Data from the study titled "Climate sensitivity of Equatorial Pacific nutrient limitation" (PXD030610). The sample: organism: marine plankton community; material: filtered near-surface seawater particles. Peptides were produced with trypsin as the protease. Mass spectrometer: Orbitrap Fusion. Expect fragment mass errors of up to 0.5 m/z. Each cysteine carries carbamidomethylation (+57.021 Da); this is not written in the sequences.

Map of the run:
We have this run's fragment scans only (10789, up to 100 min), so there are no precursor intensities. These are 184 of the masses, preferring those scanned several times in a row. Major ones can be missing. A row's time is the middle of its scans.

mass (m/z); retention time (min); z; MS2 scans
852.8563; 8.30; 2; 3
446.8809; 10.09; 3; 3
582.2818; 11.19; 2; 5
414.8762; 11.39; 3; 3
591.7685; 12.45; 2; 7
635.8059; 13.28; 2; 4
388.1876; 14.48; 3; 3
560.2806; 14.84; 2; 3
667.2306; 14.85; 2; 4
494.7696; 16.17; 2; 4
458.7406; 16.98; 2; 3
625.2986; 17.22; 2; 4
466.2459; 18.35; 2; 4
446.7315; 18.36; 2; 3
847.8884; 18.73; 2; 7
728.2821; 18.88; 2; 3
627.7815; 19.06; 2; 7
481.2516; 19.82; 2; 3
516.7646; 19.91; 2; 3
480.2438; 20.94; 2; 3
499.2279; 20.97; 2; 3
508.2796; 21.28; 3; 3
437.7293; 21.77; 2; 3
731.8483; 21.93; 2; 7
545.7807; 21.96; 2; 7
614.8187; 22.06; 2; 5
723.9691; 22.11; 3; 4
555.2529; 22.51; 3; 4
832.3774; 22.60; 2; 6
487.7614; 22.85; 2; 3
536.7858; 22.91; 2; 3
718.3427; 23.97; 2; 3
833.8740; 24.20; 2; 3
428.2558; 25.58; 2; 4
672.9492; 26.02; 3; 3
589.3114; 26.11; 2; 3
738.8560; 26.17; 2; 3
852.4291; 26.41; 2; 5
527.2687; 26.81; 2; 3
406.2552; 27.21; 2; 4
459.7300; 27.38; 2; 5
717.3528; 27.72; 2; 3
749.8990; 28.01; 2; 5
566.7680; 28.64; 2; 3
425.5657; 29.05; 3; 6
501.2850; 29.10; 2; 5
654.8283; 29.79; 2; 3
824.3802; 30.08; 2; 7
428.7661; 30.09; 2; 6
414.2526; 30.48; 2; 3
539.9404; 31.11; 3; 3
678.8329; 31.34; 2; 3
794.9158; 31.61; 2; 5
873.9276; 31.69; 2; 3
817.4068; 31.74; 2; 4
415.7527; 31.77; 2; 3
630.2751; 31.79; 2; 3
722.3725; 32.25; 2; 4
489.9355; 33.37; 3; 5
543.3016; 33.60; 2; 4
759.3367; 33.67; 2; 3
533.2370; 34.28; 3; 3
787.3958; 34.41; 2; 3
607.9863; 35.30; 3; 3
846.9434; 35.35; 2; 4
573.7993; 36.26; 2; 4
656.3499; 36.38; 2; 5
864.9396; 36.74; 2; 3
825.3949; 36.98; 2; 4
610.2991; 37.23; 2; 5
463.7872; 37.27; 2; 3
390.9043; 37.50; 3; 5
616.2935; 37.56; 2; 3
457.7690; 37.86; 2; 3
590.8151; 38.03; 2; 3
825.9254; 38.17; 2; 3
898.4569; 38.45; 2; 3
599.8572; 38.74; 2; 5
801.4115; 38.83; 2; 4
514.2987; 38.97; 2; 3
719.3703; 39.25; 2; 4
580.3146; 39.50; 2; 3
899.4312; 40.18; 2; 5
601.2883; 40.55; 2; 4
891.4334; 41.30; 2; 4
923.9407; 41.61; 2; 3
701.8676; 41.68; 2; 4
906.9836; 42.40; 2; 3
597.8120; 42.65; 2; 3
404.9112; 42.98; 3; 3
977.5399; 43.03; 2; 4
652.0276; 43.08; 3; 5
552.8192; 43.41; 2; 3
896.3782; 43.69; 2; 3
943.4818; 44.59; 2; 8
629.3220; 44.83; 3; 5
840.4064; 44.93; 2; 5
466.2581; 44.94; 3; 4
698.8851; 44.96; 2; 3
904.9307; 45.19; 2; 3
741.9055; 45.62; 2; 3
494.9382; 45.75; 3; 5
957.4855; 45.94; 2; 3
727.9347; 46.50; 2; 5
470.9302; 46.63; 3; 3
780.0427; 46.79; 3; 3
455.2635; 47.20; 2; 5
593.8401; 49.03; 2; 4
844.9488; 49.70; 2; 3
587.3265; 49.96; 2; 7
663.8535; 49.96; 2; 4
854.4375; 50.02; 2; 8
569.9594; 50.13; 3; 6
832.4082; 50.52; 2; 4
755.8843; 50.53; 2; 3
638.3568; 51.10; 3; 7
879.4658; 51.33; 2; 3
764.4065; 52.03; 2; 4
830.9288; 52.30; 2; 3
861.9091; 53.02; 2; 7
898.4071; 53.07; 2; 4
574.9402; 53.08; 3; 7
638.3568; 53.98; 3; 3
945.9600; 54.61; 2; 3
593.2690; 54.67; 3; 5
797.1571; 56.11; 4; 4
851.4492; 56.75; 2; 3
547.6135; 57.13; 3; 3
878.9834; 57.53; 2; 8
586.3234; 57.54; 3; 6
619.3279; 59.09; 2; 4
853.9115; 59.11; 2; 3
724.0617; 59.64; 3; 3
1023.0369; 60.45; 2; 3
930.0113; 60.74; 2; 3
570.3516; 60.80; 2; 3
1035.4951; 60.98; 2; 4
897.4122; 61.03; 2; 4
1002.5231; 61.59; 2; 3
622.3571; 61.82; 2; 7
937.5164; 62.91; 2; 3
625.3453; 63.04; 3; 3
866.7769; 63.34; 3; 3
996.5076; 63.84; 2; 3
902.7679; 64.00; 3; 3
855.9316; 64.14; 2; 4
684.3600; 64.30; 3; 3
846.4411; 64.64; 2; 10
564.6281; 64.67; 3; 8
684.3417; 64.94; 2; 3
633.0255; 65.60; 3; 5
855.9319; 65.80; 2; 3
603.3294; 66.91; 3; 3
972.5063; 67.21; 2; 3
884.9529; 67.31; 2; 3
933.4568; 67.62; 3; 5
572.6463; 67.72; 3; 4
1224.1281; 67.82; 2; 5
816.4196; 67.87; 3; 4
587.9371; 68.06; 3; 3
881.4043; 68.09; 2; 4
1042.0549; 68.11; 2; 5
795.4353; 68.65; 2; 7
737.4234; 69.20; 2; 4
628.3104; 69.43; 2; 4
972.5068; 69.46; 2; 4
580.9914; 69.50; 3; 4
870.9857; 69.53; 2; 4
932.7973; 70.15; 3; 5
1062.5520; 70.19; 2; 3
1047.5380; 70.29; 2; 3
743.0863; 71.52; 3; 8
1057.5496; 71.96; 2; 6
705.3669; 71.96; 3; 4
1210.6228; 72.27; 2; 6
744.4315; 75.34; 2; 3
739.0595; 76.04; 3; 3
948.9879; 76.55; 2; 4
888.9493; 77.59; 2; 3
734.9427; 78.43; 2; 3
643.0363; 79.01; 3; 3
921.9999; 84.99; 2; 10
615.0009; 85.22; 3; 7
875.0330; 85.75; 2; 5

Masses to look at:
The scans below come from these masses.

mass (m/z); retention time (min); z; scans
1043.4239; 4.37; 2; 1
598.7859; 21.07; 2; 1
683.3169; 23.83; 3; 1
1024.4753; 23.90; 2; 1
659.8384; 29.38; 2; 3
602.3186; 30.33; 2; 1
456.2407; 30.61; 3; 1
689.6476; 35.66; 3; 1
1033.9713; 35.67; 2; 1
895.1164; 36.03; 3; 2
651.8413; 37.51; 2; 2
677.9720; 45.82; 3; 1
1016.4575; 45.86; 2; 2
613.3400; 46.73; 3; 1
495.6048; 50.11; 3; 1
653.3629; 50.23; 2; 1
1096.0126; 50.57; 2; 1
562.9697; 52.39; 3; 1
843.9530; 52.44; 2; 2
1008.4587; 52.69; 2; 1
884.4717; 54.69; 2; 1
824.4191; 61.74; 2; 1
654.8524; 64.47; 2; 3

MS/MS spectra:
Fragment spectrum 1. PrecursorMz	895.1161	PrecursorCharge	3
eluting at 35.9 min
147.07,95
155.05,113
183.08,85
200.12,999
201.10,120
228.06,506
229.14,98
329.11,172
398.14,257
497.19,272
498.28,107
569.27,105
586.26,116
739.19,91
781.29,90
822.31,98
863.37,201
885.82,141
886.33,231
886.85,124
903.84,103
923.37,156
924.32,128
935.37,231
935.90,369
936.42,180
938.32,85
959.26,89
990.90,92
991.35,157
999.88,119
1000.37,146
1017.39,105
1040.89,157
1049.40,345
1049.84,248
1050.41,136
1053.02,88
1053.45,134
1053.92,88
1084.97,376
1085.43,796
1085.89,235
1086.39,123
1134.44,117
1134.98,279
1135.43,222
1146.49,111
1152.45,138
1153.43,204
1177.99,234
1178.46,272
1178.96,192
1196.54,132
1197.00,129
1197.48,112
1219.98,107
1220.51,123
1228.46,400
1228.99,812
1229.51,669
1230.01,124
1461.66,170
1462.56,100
Identified fragments: 147.07 = y1, 200.12 = a2, 228.06 = b2, 329.11 = b3, 398.14 = b4-H2O, 497.19 = b5-H2O, 498.28 = b5-H2O isotope, 569.27 = b6-NH3, 586.26 = b6, 822.31 = y7, 923.37 = y8, 935.90 = y17²⁺, 1000.37 = y18²⁺, 1049.40 = y19²⁺, 1053.02 = b20-H2O²⁺, 1085.43 = y20²⁺, 1134.98 = y21²⁺, 1135.43 = b11 or y10-NH3, 1152.45 = y10, 1178.46 = y22²⁺, 1228.99 = y23²⁺, 1461.66 = y13, 1462.56 = y13 isotope
Interpretation: NITSVAVEPSHSPVITQTM[Oxidation]NGEEVK (99%)

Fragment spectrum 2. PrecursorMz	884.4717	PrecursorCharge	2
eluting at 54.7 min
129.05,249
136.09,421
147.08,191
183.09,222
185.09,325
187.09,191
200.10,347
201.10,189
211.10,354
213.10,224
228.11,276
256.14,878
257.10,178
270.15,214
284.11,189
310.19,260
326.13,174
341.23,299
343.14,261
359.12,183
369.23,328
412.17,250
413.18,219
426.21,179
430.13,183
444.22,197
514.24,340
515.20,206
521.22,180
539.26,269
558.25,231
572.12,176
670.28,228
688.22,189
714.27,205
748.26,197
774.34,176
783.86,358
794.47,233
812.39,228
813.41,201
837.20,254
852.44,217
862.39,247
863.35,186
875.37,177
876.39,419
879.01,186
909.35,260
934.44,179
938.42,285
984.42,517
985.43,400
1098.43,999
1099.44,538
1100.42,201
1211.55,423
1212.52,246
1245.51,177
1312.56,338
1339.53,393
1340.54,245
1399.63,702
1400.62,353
Identified fragments: 129.05 = a2 or y1-H2O, 136.09 = imm Y, 147.08 = y1, 228.11 = a3, 256.14 = b3, 310.19 = y2, 341.23 = a4, 369.23 = b4, 514.24 = y4, 539.26 = b6-H2O, 670.28 = b7, 794.47 = y7-H2O, 812.39 = y7, 875.37 = precursor-H2O²⁺, 876.39 = precursor-NH3²⁺, 938.42 = b10-H2O, 984.42 = y9, 985.43 = y9 isotope, 1098.43 = y10, 1099.44 = y10 isotope, 1211.55 = y11, 1212.52 = y11 isotope, 1312.56 = y12, 1399.63 = y13, 1400.62 = y13 isotope
Interpretation: VGVISTINGDANIGFYK (99%)

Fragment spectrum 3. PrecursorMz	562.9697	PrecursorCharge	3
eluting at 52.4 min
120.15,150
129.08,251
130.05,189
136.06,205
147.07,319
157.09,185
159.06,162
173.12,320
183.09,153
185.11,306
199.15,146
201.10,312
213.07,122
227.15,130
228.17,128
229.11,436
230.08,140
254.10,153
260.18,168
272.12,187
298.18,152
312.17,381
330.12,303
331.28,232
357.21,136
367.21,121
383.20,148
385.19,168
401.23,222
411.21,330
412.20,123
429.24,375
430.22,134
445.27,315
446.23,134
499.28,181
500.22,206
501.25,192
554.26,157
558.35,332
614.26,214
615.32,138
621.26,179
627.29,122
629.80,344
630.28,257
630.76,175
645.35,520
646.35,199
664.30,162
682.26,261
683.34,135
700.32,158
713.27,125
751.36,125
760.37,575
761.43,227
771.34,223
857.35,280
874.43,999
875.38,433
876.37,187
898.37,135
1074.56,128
Identified fragments: 129.08 = y1-H2O, 147.07 = y1, 201.10 = a2, 229.11 = b2, 260.18 = y2, 312.17 = b3-H2O, 330.12 = b3, 401.23 = a4, 411.21 = b4-H2O, 412.20 = b4-H2O isotope, 429.24 = b4, 430.22 = b4 isotope, 445.27 = y4, 558.35 = y5, 629.80 = y12²⁺, 645.35 = y6, 646.35 = y6 isotope, 700.32 = b7, 760.37 = y7, 761.43 = y7 isotope, 771.34 = b15²⁺, 874.43 = y8, 875.38 = y8 isotope, 1074.56 = y10
Interpretation: IDTVPSSLNDSLNALK (99%)

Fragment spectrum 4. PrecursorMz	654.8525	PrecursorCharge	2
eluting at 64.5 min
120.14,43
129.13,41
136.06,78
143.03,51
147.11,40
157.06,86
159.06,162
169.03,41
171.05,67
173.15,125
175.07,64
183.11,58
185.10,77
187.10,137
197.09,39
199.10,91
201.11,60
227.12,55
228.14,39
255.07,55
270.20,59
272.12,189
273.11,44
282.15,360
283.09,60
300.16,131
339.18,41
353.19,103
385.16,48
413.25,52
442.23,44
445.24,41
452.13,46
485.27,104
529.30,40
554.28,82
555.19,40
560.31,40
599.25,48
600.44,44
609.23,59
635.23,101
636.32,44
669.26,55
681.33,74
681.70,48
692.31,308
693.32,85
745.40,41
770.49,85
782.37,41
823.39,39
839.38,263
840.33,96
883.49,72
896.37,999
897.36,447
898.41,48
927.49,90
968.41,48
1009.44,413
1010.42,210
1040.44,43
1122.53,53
Identified fragments: 120.14 = imm F, 157.06 = y1-H2O, 159.06 = a2, 169.03 = b2-H2O, 175.07 = y1, 187.10 = b2, 255.07 = y2-NH3, 272.12 = y2 or a3, 282.15 = b3-H2O, 300.16 = b3, 385.16 = a4, 413.25 = b4, 442.23 = a5, 599.25 = b6-H2O, 635.23 = y5, 636.32 = y5 isotope, 692.31 = y6, 693.32 = y6 isotope, 839.38 = y7, 840.33 = y7 isotope, 896.37 = y8, 897.36 = y8 isotope, 1009.44 = y9, 1010.42 = y9 isotope, 1122.53 = y10
Interpretation: VSLLGFGSFEPR (50%) or VSILGFGSFEPR (50%)

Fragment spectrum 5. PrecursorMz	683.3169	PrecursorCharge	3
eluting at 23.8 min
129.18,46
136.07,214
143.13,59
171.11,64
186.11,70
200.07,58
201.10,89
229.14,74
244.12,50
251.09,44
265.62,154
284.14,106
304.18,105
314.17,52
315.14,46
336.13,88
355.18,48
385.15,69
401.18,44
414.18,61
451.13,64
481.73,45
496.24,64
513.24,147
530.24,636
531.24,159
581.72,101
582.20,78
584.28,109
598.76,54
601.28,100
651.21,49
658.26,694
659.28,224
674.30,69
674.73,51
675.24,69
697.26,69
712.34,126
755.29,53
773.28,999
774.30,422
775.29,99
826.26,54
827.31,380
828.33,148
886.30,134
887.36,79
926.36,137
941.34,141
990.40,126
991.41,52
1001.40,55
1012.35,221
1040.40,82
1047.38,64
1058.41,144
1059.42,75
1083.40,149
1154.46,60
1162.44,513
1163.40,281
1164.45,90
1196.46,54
Identified fragments: 136.07 = imm Y, 186.11 = b2, 265.62 = y4²⁺, 304.18 = y2, 314.17 = b3, 385.15 = b4, 414.18 = b8²⁺, 513.24 = b5, 530.24 = y4, 531.24 = y4 isotope, 581.72 = b11²⁺, 584.28 = b6, 601.28 = y5, 658.26 = y6, 659.28 = y6 isotope, 712.34 = b7, 755.29 = y7-H2O, 773.28 = y7, 774.30 = y7 isotope, 827.31 = b8, 828.33 = b8 isotope, 886.30 = y8, 887.36 = y8 isotope, 990.40 = b9, 991.41 = b9 isotope, 1001.40 = y9, 1040.40 = y10-H2O, 1047.38 = b10, 1058.41 = y10, 1059.42 = y10 isotope, 1162.44 = b11, 1163.40 = b11 isotope
Interpretation: KGQAQAQDYGDIDGAPEER (99%)

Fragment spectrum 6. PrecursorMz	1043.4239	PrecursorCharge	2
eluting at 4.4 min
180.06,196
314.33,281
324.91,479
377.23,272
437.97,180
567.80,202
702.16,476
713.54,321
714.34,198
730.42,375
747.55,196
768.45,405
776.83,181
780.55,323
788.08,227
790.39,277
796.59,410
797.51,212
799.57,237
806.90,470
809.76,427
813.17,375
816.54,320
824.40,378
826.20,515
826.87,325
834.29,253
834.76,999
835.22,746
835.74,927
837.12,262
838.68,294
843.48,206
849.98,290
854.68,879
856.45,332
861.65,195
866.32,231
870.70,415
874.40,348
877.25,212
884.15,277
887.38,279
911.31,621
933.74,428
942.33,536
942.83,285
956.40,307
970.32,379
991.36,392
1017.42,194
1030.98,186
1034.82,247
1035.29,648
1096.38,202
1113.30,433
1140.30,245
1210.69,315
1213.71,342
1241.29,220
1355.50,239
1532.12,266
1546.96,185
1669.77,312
Identified fragments: 377.23 = y3, 834.76 = y16²⁺, 911.31 = y9, 942.33 = y18²⁺, 1096.38 = y11-NH3, 1113.30 = y11, 1241.29 = y12, 1355.50 = y13
Interpretation: SDNTPESNQDSGSDTSSETK (90%)

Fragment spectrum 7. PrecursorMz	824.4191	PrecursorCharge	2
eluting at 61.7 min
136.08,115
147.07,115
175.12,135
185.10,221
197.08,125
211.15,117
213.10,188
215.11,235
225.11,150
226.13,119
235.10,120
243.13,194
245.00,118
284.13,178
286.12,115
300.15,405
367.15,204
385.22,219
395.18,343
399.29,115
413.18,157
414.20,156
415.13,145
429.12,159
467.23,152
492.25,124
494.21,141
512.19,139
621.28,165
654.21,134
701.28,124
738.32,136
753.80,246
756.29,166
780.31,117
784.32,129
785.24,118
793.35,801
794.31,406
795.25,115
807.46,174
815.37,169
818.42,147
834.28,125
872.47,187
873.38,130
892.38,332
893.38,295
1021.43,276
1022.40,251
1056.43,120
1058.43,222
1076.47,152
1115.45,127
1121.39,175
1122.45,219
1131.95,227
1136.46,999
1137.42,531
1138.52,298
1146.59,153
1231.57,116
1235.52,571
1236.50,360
Identified fragments: 175.12 = y1, 215.11 = a2, 225.11 = b2-H2O, 243.13 = b2, 300.15 = b3, 385.22 = a4, 395.18 = b4-H2O, 413.18 = b4, 492.25 = y4, 494.21 = b5-H2O, 512.19 = b5, 621.28 = y5, 738.32 = b7-H2O, 756.29 = b7, 793.35 = y7, 794.31 = y7 isotope, 815.37 = precursor-H2O²⁺, 892.38 = y8, 1021.43 = y9, 1136.46 = y10, 1137.42 = y10 isotope, 1235.52 = y11, 1236.50 = y11 isotope
Interpretation: ELGLVDEVGDEFVAR (99%)

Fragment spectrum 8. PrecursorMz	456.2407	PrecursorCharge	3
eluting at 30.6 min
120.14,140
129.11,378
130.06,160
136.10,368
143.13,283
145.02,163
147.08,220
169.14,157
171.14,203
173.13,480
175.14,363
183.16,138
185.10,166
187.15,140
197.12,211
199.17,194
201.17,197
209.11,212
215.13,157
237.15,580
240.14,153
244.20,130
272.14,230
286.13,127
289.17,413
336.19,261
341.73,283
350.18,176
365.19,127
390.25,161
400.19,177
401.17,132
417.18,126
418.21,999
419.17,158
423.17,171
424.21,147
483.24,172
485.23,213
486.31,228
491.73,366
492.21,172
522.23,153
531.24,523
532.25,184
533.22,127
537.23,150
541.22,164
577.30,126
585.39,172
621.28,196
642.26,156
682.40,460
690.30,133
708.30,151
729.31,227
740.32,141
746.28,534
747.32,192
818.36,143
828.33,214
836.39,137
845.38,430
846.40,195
Identified fragments: 145.02 = a2 or y2²⁺, 173.13 = b2, 175.14 = y1, 272.14 = y2-NH3, 286.13 = b3, 289.17 = y2, 400.19 = y3-H2O, 418.21 = y3, 419.17 = y3 isotope, 423.17 = y7²⁺, 491.73 = y8²⁺, 522.23 = b5, 531.24 = y4, 532.25 = y4 isotope, 541.22 = y9²⁺, 621.28 = b6, 708.30 = b7, 746.28 = y6, 747.32 = y6 isotope, 836.39 = b8, 845.38 = y7, 846.40 = y7 isotope
Interpretation: DGLVHVSQIENR (99%)

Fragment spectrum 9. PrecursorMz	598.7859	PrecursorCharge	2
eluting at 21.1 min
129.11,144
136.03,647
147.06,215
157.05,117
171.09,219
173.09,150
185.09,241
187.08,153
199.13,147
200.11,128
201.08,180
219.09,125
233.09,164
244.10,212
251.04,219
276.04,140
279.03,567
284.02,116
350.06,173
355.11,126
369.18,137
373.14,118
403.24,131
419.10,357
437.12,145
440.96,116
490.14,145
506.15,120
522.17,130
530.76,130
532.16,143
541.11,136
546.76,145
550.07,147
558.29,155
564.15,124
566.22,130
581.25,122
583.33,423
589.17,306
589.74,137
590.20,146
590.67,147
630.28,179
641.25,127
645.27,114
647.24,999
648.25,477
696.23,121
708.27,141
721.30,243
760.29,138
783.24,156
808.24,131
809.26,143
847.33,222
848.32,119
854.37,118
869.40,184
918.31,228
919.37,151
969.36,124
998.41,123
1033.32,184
Identified fragments: 147.06 = y1, 251.04 = a2, 279.03 = b2, 350.06 = b3, 403.24 = y4, 419.10 = b4-H2O, 437.12 = b4, 532.16 = b5-H2O, 550.07 = y5 or b5, 589.74 = precursor-H2O²⁺, 647.24 = y6, 648.25 = y6 isotope, 760.29 = y7, 847.33 = y8, 848.32 = y8 isotope, 918.31 = y9, 919.37 = y9 isotope, 1033.32 = b10-NH3 or y10
Interpretation: YDASIPM[Oxidation]GAQK (98%)

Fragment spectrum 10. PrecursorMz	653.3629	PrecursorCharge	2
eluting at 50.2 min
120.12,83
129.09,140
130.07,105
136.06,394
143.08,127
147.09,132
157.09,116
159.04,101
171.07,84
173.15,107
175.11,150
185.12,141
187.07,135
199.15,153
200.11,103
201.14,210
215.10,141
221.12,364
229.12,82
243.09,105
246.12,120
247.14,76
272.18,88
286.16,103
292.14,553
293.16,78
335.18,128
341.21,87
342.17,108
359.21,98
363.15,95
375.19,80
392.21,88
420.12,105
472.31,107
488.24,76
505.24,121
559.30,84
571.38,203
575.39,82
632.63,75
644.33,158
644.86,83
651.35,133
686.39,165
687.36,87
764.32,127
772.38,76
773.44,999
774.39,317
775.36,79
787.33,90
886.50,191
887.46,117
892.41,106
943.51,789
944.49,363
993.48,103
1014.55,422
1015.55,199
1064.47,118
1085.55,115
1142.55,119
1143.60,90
Identified fragments: 157.09 = y1-H2O, 175.11 = y1, 221.12 = b2, 229.12 = y2-NH3, 246.12 = y2, 292.14 = b3, 335.18 = a4, 341.21 = y3-H2O, 342.17 = y3-NH3, 359.21 = y3, 363.15 = b4, 392.21 = a5, 420.12 = b5, 472.31 = y4, 505.24 = a6, 571.38 = y5, 644.33 = precursor-H2O²⁺, 686.39 = y6, 687.36 = y6 isotope, 773.44 = y7, 774.39 = y7 isotope, 886.50 = y8, 887.46 = y8 isotope, 943.51 = y9, 944.49 = y9 isotope, 1014.55 = y10, 1015.55 = y10 isotope, 1085.55 = y11, 1142.55 = y12, 1143.60 = y12 isotope
Interpretation: YGAAGISDVLIAR (99%)

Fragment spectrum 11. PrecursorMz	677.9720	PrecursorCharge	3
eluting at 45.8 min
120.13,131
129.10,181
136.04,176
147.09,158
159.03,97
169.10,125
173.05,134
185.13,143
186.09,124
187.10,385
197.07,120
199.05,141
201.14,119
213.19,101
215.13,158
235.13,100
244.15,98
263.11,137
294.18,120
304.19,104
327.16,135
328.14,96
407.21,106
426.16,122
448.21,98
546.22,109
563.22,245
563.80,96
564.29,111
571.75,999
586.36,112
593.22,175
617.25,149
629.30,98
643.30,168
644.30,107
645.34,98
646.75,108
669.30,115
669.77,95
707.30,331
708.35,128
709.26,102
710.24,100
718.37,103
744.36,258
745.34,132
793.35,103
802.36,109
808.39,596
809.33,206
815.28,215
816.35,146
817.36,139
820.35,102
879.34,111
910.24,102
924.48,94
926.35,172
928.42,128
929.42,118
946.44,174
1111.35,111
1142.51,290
Identified fragments: 120.13 = imm F, 129.10 = y1-H2O, 147.09 = y1, 235.13 = a2, 263.11 = b2, 294.18 = y2, 407.21 = y3, 448.21 = b4, 546.22 = b5-NH3, 563.22 = b5, 593.22 = y5, 707.30 = y6, 708.35 = y6 isotope, 793.35 = b7-H2O or y14²⁺, 808.39 = y7, 809.33 = y7 isotope, 926.35 = b8, 1111.35 = b10
Interpretation: FDNADFTDANLTNGELM[Oxidation]K (99%)

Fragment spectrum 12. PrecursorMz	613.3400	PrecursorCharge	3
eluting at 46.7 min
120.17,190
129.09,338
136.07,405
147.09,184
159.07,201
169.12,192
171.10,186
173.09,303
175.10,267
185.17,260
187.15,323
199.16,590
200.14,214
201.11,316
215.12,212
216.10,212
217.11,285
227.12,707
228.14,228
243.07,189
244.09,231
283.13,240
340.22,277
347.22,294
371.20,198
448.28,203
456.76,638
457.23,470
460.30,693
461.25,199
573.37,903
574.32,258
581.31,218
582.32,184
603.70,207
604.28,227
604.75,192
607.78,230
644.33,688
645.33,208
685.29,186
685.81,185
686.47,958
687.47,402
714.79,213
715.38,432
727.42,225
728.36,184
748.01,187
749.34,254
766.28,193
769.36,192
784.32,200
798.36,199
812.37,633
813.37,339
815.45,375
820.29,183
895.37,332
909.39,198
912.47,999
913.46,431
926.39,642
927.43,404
Identified fragments: 175.10 = y1, 216.10 = b2, 347.22 = y3, 371.20 = b7²⁺, 456.76 = y8²⁺, 460.30 = y4, 461.25 = y4 isotope, 573.37 = y5, 574.32 = y5 isotope, 644.33 = b6, 645.33 = b6 isotope, 686.47 = y6, 687.47 = y6 isotope, 812.37 = b8, 813.37 = b8 isotope, 815.45 = y7, 912.47 = y8, 913.46 = y8 isotope, 926.39 = b9, 927.43 = b9 isotope
Interpretation: SKLEADPANPELILTAR (99%)

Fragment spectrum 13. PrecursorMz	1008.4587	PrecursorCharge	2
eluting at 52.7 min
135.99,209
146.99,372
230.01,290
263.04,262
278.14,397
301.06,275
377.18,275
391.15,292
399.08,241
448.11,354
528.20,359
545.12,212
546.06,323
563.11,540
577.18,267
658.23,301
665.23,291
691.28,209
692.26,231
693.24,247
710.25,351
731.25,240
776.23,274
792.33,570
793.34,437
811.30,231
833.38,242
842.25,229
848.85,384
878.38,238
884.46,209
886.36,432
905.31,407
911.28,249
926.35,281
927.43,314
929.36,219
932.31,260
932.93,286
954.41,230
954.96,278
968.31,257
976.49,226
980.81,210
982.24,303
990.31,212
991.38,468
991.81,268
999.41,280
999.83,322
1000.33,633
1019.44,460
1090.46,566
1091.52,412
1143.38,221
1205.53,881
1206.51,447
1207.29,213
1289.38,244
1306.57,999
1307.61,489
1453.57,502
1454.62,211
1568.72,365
Compared with scan 11, the neutral mass is about 15.99 Da lighter. Recurring here: that scan's b2, b4, b5, b8 and y1. Moved by the same mass: that scan's y2 to 278.14, y3 to 391.15, y5 to 577.18, y6 to 691.28, y7 to 792.33.
Identified fragments: 146.99 = y1, 263.04 = b2, 278.14 = y2, 377.18 = b3, 391.15 = y3, 448.11 = b4, 545.12 = b5-H2O, 546.06 = y10²⁺ or b5-NH3, 563.11 = b5, 577.18 = y5, 691.28 = y6, 692.26 = b6-H2O, 693.24 = b6-NH3, 710.25 = b6, 792.33 = y7, 811.30 = b7, 905.31 = y8, 926.35 = b8, 999.41 = precursor-H2O²⁺, 1000.33 = precursor-NH3²⁺, 1019.44 = y9, 1090.46 = y10, 1091.52 = y10 isotope, 1205.53 = y11, 1206.51 = y11 isotope, 1306.57 = y12, 1307.61 = y12 isotope, 1453.57 = y13, 1454.62 = y13 isotope, 1568.72 = y14
Interpretation: FDNADFTDANLTNGELMK (99%)

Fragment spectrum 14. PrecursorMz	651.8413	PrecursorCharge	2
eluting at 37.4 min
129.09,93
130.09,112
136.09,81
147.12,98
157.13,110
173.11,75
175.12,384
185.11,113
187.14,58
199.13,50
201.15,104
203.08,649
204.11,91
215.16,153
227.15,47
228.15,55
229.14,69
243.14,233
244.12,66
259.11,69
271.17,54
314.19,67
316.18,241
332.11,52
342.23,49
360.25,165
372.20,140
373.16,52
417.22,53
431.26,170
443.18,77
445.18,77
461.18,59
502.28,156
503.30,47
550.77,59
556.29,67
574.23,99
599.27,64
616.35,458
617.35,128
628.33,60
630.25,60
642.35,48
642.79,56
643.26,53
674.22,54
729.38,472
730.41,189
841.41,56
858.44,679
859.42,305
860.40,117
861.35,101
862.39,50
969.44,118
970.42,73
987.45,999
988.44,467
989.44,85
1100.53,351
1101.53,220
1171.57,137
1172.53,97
Identified fragments: 129.09 = y1-H2O, 130.09 = y1-NH3, 147.12 = y1, 175.12 = a2, 185.11 = b2-H2O, 203.08 = b2, 228.15 = y2-H2O, 229.14 = y2-NH3, 316.18 = b3, 342.23 = y4-H2O, 360.25 = y4, 417.22 = a4, 431.26 = y5, 445.18 = b4, 502.28 = y6, 503.30 = y6 isotope, 550.77 = y11²⁺, 556.29 = b5-H2O, 574.23 = b5, 599.27 = y7-NH3, 616.35 = y7, 617.35 = y7 isotope, 642.79 = precursor-H2O²⁺, 729.38 = y8, 730.41 = y8 isotope, 841.41 = y9-NH3, 858.44 = y9, 859.42 = y9 isotope, 969.44 = y10-H2O, 987.45 = y10, 988.44 = y10 isotope, 1100.53 = y11, 1101.53 = y11 isotope, 1171.57 = y12, 1172.53 = y12 isotope
Interpretation: MAIEEINAAGGVK (99%)

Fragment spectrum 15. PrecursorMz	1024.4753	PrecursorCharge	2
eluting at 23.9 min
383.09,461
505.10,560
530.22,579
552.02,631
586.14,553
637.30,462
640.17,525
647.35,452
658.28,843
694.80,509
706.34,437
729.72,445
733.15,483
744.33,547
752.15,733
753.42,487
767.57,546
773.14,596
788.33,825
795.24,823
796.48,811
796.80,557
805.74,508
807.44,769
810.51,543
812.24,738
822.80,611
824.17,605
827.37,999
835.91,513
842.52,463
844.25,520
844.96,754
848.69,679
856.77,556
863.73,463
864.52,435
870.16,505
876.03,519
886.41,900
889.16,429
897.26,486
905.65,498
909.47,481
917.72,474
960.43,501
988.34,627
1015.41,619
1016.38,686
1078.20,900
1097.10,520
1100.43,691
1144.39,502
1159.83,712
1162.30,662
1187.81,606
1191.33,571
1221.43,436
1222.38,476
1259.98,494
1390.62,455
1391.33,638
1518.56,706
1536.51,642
Same neutral mass as scan 5, at another charge and at about the same time. The peaks in common include that scan's b8, y4, y6 and y8.
Identified fragments: 530.22 = y4, 658.28 = y6, 827.37 = b8, 886.41 = y8, 960.43 = y18²⁺, 1015.41 = precursor-H2O²⁺, 1221.43 = y11, 1390.62 = b13, 1518.56 = b15
Interpretation: KGQAQAQDYGDIDGAPEER (90%)

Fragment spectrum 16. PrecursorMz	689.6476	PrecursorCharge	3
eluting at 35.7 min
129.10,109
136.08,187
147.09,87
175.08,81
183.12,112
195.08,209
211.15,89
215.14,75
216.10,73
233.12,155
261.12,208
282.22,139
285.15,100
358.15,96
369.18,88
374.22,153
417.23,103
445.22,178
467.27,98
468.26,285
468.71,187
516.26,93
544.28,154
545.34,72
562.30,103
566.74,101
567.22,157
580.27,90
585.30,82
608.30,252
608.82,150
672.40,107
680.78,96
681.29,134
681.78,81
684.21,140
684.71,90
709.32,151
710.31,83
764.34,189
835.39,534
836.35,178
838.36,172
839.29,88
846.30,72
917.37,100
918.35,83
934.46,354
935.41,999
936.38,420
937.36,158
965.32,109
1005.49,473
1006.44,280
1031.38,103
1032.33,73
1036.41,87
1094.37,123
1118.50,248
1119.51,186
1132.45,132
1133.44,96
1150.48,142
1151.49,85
Identified fragments: 136.08 = imm Y, 175.08 = y1, 195.08 = b2, 358.15 = b3, 467.27 = y3, 468.26 = y7²⁺, 516.26 = b9²⁺, 562.30 = y4-H2O, 566.74 = b10²⁺ or y9-H2O²⁺, 580.27 = y4, 585.30 = b5, 709.32 = y5, 710.31 = y5 isotope, 838.36 = y6, 839.29 = y6 isotope, 846.30 = b7, 917.37 = b8, 935.41 = y7, 936.38 = y7 isotope, 1005.49 = y16²⁺, 1031.38 = b9, 1032.33 = b9 isotope, 1036.41 = y8, 1132.45 = b10, 1133.44 = b10 isotope, 1150.48 = y9, 1151.49 = y9 isotope
Interpretation: GHYLNCTANTPEELYER (99%)

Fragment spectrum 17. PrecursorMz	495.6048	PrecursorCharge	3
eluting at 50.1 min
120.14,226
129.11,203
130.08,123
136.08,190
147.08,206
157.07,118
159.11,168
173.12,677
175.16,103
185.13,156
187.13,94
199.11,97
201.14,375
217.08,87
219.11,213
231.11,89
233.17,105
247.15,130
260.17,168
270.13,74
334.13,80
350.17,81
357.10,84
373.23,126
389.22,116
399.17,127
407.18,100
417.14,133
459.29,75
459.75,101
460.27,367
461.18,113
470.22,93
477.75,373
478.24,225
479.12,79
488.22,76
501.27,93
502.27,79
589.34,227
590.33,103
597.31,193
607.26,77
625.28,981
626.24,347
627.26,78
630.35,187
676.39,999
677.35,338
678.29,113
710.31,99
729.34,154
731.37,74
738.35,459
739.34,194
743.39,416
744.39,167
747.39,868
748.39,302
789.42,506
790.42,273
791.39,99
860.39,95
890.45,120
Identified fragments: 120.14 = imm F, 129.11 = y1-H2O, 136.08 = imm Y, 147.08 = y1, 187.13 = y3²⁺, 260.17 = y2, 373.23 = y3, 407.18 = b3, 460.27 = y4, 478.24 = b4, 479.12 = b4 isotope, 589.34 = y5, 590.33 = y5 isotope, 597.31 = y11²⁺ or a5, 607.26 = b5-H2O, 625.28 = b5, 626.24 = b5 isotope, 676.39 = y6, 677.35 = y6 isotope, 738.35 = b6, 739.34 = b6 isotope, 747.39 = y7, 748.39 = y7 isotope, 860.39 = y8
Interpretation: KYDAFLASESLIK (90%) or KYDAFLASDTLIK (10%)

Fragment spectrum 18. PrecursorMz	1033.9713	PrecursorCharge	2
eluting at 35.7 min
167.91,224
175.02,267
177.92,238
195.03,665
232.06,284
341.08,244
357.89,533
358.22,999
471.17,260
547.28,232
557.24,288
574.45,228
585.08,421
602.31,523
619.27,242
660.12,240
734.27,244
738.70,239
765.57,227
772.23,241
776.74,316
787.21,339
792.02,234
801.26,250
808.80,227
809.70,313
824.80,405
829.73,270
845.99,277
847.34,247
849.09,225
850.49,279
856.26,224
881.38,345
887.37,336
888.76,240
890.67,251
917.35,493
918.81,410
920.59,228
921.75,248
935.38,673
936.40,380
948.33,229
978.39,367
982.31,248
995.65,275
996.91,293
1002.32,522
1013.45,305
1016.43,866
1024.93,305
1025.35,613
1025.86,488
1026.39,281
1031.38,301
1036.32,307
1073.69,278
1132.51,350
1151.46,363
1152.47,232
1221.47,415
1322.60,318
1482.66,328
The same neutral mass as scan 16, in a different charge state and at about the same time. Recurring here: that scan's b3, b5, b8, b9, b10, y1, y7 and y8.
Identified fragments: 175.02 = y1, 195.03 = b2, 358.22 = b3, 471.17 = b4, 557.24 = a5, 585.08 = b5, 917.35 = b8, 935.38 = y7, 936.40 = y7 isotope, 1013.45 = b9-H2O, 1025.35 = precursor-H2O²⁺, 1031.38 = b9, 1036.32 = y8, 1132.51 = b10, 1221.47 = y10, 1322.60 = y11, 1482.66 = y12
Interpretation: GHYLNCTANTPEELYER (99%)

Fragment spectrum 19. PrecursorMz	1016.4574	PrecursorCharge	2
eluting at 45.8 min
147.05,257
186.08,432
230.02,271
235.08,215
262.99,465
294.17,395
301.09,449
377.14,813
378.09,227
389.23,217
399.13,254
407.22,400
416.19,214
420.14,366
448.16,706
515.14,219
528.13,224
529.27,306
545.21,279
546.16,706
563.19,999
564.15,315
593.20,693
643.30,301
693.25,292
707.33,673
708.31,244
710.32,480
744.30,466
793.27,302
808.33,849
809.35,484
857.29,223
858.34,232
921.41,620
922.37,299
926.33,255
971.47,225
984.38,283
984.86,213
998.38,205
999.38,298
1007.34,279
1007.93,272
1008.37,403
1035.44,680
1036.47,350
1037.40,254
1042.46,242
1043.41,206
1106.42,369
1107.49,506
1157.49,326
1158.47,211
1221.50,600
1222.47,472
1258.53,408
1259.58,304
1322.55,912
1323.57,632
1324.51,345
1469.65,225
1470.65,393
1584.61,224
Same neutral mass as scan 11, at another charge and at about the same time. Recurring here: that scan's b5, b8, y1, y2, y3, y5, y6 and y7.
Identified fragments: 147.05 = y1, 235.08 = a2, 262.99 = b2, 294.17 = y2, 377.14 = b3, 378.09 = b3 isotope, 389.23 = y3-H2O, 407.22 = y3, 420.14 = a4, 448.16 = b4, 545.21 = b5-H2O, 546.16 = b5-NH3, 563.19 = b5, 564.15 = b5 isotope, 593.20 = y5, 693.25 = b6-NH3, 707.33 = y6, 708.31 = y6 isotope, 710.32 = b6, 793.27 = b7-H2O, 808.33 = y7, 809.35 = y7 isotope, 921.41 = y8, 922.37 = y8 isotope, 926.33 = b8, 1007.34 = precursor-H2O²⁺, 1008.37 = precursor-NH3²⁺, 1035.44 = y9, 1036.47 = y9 isotope, 1106.42 = y10, 1221.50 = y11, 1222.47 = y11 isotope, 1322.55 = y12, 1323.57 = y12 isotope, 1469.65 = y13, 1584.61 = y14
Interpretation: FDNADFTDANLTNGELM[Oxidation]K (99%)

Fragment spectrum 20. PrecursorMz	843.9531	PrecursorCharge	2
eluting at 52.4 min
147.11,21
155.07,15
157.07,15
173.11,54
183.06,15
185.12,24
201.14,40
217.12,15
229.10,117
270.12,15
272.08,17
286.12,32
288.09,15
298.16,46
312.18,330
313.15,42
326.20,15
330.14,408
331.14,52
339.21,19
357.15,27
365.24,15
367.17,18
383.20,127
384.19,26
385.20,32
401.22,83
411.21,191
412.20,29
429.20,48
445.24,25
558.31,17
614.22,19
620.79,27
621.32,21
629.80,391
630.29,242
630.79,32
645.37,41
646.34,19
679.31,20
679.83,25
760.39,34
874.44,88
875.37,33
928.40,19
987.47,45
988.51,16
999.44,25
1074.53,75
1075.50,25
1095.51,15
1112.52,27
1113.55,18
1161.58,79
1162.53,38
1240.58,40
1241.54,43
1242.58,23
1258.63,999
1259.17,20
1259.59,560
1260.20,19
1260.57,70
Same neutral mass as scan 3, at another charge and at about the same time. Shared peaks include scan 3's y1, y4, y5, y6, y7, y8, y10 and y12²⁺.
Identified fragments: 147.11 = y1, 201.14 = a2, 229.10 = b2, 312.18 = b3-H2O, 330.14 = b3, 401.22 = a4, 411.21 = b4-H2O, 429.20 = b4, 445.24 = y4, 558.31 = y5, 620.79 = y12-H2O²⁺, 629.80 = y12²⁺, 645.37 = y6, 646.34 = y6 isotope, 679.31 = y13²⁺, 760.39 = y7, 874.44 = y8, 875.37 = y8 isotope, 987.47 = y9, 988.51 = y9 isotope, 1074.53 = y10, 1075.50 = y10 isotope, 1112.52 = b11-NH3, 1113.55 = b11-NH3 isotope, 1161.58 = y11, 1162.53 = y11 isotope, 1240.58 = y12-H2O, 1241.54 = y12-NH3, 1242.58 = b12, 1258.63 = y12
Interpretation: IDTVPSSLNDSLNALK (99%)

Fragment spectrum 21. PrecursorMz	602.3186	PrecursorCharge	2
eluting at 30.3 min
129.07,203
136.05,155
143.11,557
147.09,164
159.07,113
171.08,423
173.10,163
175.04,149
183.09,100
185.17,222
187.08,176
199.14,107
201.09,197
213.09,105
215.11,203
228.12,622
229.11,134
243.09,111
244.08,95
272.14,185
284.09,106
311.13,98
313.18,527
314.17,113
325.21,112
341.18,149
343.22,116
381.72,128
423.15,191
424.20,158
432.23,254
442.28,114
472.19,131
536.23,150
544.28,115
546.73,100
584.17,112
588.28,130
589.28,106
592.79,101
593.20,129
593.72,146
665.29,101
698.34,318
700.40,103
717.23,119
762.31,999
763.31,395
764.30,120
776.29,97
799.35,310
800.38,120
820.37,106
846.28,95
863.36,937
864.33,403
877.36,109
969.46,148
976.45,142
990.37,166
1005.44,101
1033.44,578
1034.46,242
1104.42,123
Identified fragments: 129.07 = y1-H2O, 143.11 = a2, 147.09 = y1, 171.08 = b2, 228.12 = b3, 313.18 = a4, 341.18 = b4, 381.72 = y6²⁺, 423.15 = y3, 432.23 = y7²⁺, 442.28 = b5, 536.23 = y4, 593.20 = precursor-H2O²⁺, 665.29 = y5, 762.31 = y6, 763.31 = y6 isotope, 863.36 = y7, 864.33 = y7 isotope, 976.45 = y8, 1033.44 = y9, 1034.46 = y9 isotope, 1104.42 = y10
Interpretation: VAGITPEIM[Oxidation]EK (99%)

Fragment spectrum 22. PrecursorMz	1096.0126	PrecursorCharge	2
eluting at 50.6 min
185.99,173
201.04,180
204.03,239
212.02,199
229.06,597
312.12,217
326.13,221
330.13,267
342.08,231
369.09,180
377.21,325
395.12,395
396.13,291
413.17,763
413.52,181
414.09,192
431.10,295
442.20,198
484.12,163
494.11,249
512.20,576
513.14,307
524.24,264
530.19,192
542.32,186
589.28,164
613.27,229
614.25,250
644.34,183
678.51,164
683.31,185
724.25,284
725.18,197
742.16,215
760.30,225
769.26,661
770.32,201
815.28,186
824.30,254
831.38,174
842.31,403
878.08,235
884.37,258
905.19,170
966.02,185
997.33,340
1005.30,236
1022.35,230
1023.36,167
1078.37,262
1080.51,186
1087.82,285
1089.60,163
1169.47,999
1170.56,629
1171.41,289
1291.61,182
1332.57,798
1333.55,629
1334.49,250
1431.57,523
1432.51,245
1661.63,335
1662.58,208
Identified fragments: 201.04 = a2, 212.02 = b2-NH3, 229.06 = b2, 312.12 = b3-H2O, 330.13 = b3, 377.21 = y3, 413.17 = b4-H2O, 431.10 = b4, 512.20 = b5-H2O, 524.24 = y4, 530.19 = b5, 613.27 = b6-H2O, 614.25 = b6-NH3, 760.30 = b7, 769.26 = y7, 770.32 = y7 isotope, 831.38 = a8 or y15²⁺, 842.31 = b8-NH3, 884.37 = y8, 997.33 = y9, 1005.30 = b9-NH3, 1022.35 = b9, 1023.36 = b9 isotope, 1169.47 = y11, 1170.56 = y11 isotope, 1332.57 = y12, 1333.55 = y12 isotope, 1431.57 = y13, 1432.51 = y13 isotope, 1661.63 = y15, 1662.58 = y15 isotope
Interpretation: NNTTVTEVYGDIDSGTFTEK (99%)

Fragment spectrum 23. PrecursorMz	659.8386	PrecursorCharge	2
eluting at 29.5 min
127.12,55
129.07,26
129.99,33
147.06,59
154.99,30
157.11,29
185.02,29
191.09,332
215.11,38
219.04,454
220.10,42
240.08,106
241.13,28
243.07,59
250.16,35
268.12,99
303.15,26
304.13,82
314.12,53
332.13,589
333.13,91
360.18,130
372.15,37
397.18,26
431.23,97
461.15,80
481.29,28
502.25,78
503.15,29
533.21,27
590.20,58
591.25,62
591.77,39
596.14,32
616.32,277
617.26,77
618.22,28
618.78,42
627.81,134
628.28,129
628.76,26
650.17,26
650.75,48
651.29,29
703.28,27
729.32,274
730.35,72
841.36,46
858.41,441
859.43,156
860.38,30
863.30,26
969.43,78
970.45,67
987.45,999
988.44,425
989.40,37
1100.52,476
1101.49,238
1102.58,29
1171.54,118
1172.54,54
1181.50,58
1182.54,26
Against scan 14, the neutral mass is about 15.99 Da heavier. Shared peaks include scan 14's y5, y6, y7, y8, y9, y10, y11 and y12. Moved by the same mass: that scan's b2 to 219.04, b3 to 332.13, b4 to 461.15, b5 to 590.20.
Identified fragments: 129.07 = y1-H2O, 129.99 = y1-NH3, 147.06 = y1, 191.09 = a2, 219.04 = b2, 303.15 = y3, 304.13 = a3, 314.12 = b3-H2O, 332.13 = b3, 360.18 = y4, 431.23 = y5, 461.15 = b4, 502.25 = y6, 503.15 = y6 isotope, 590.20 = b5, 616.32 = y7, 617.26 = y7 isotope, 650.75 = precursor-H2O²⁺, 703.28 = b6, 729.32 = y8, 730.35 = y8 isotope, 841.36 = y9-NH3, 858.41 = y9, 859.43 = y9 isotope, 969.43 = y10-H2O, 987.45 = y10, 988.44 = y10 isotope, 1100.52 = y11, 1101.49 = y11 isotope, 1171.54 = y12, 1172.54 = b12
Interpretation: M[Oxidation]AIEEINAAGGVK (99%)

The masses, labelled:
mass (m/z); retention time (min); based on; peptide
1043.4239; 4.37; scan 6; SDNTPESNQDSGSDTSSETK
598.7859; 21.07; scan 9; YDASIPM[Oxidation]GAQK
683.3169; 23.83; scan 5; KGQAQAQDYGDIDGAPEER
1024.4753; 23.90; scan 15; KGQAQAQDYGDIDGAPEER
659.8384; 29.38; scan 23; M[Oxidation]AIEEINAAGGVK
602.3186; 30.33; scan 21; VAGITPEIM[Oxidation]EK
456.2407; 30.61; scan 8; DGLVHVSQIENR
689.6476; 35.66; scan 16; GHYLNCTANTPEELYER
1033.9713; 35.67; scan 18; GHYLNCTANTPEELYER
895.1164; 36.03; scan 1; NITSVAVEPSHSPVITQTM[Oxidation]NGEEVK
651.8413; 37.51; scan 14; MAIEEINAAGGVK
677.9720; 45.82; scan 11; FDNADFTDANLTNGELM[Oxidation]K
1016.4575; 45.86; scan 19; FDNADFTDANLTNGELM[Oxidation]K
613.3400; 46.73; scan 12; SKLEADPANPELILTAR
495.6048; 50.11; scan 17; KYDAFLASESLIK
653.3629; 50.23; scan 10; YGAAGISDVLIAR
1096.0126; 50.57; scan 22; NNTTVTEVYGDIDSGTFTEK
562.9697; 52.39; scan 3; IDTVPSSLNDSLNALK
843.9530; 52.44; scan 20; IDTVPSSLNDSLNALK
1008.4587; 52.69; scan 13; FDNADFTDANLTNGELMK
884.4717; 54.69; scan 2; VGVISTINGDANIGFYK
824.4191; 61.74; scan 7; ELGLVDEVGDEFVAR
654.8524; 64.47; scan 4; VSLLGFGSFEPR (I or L uncertain)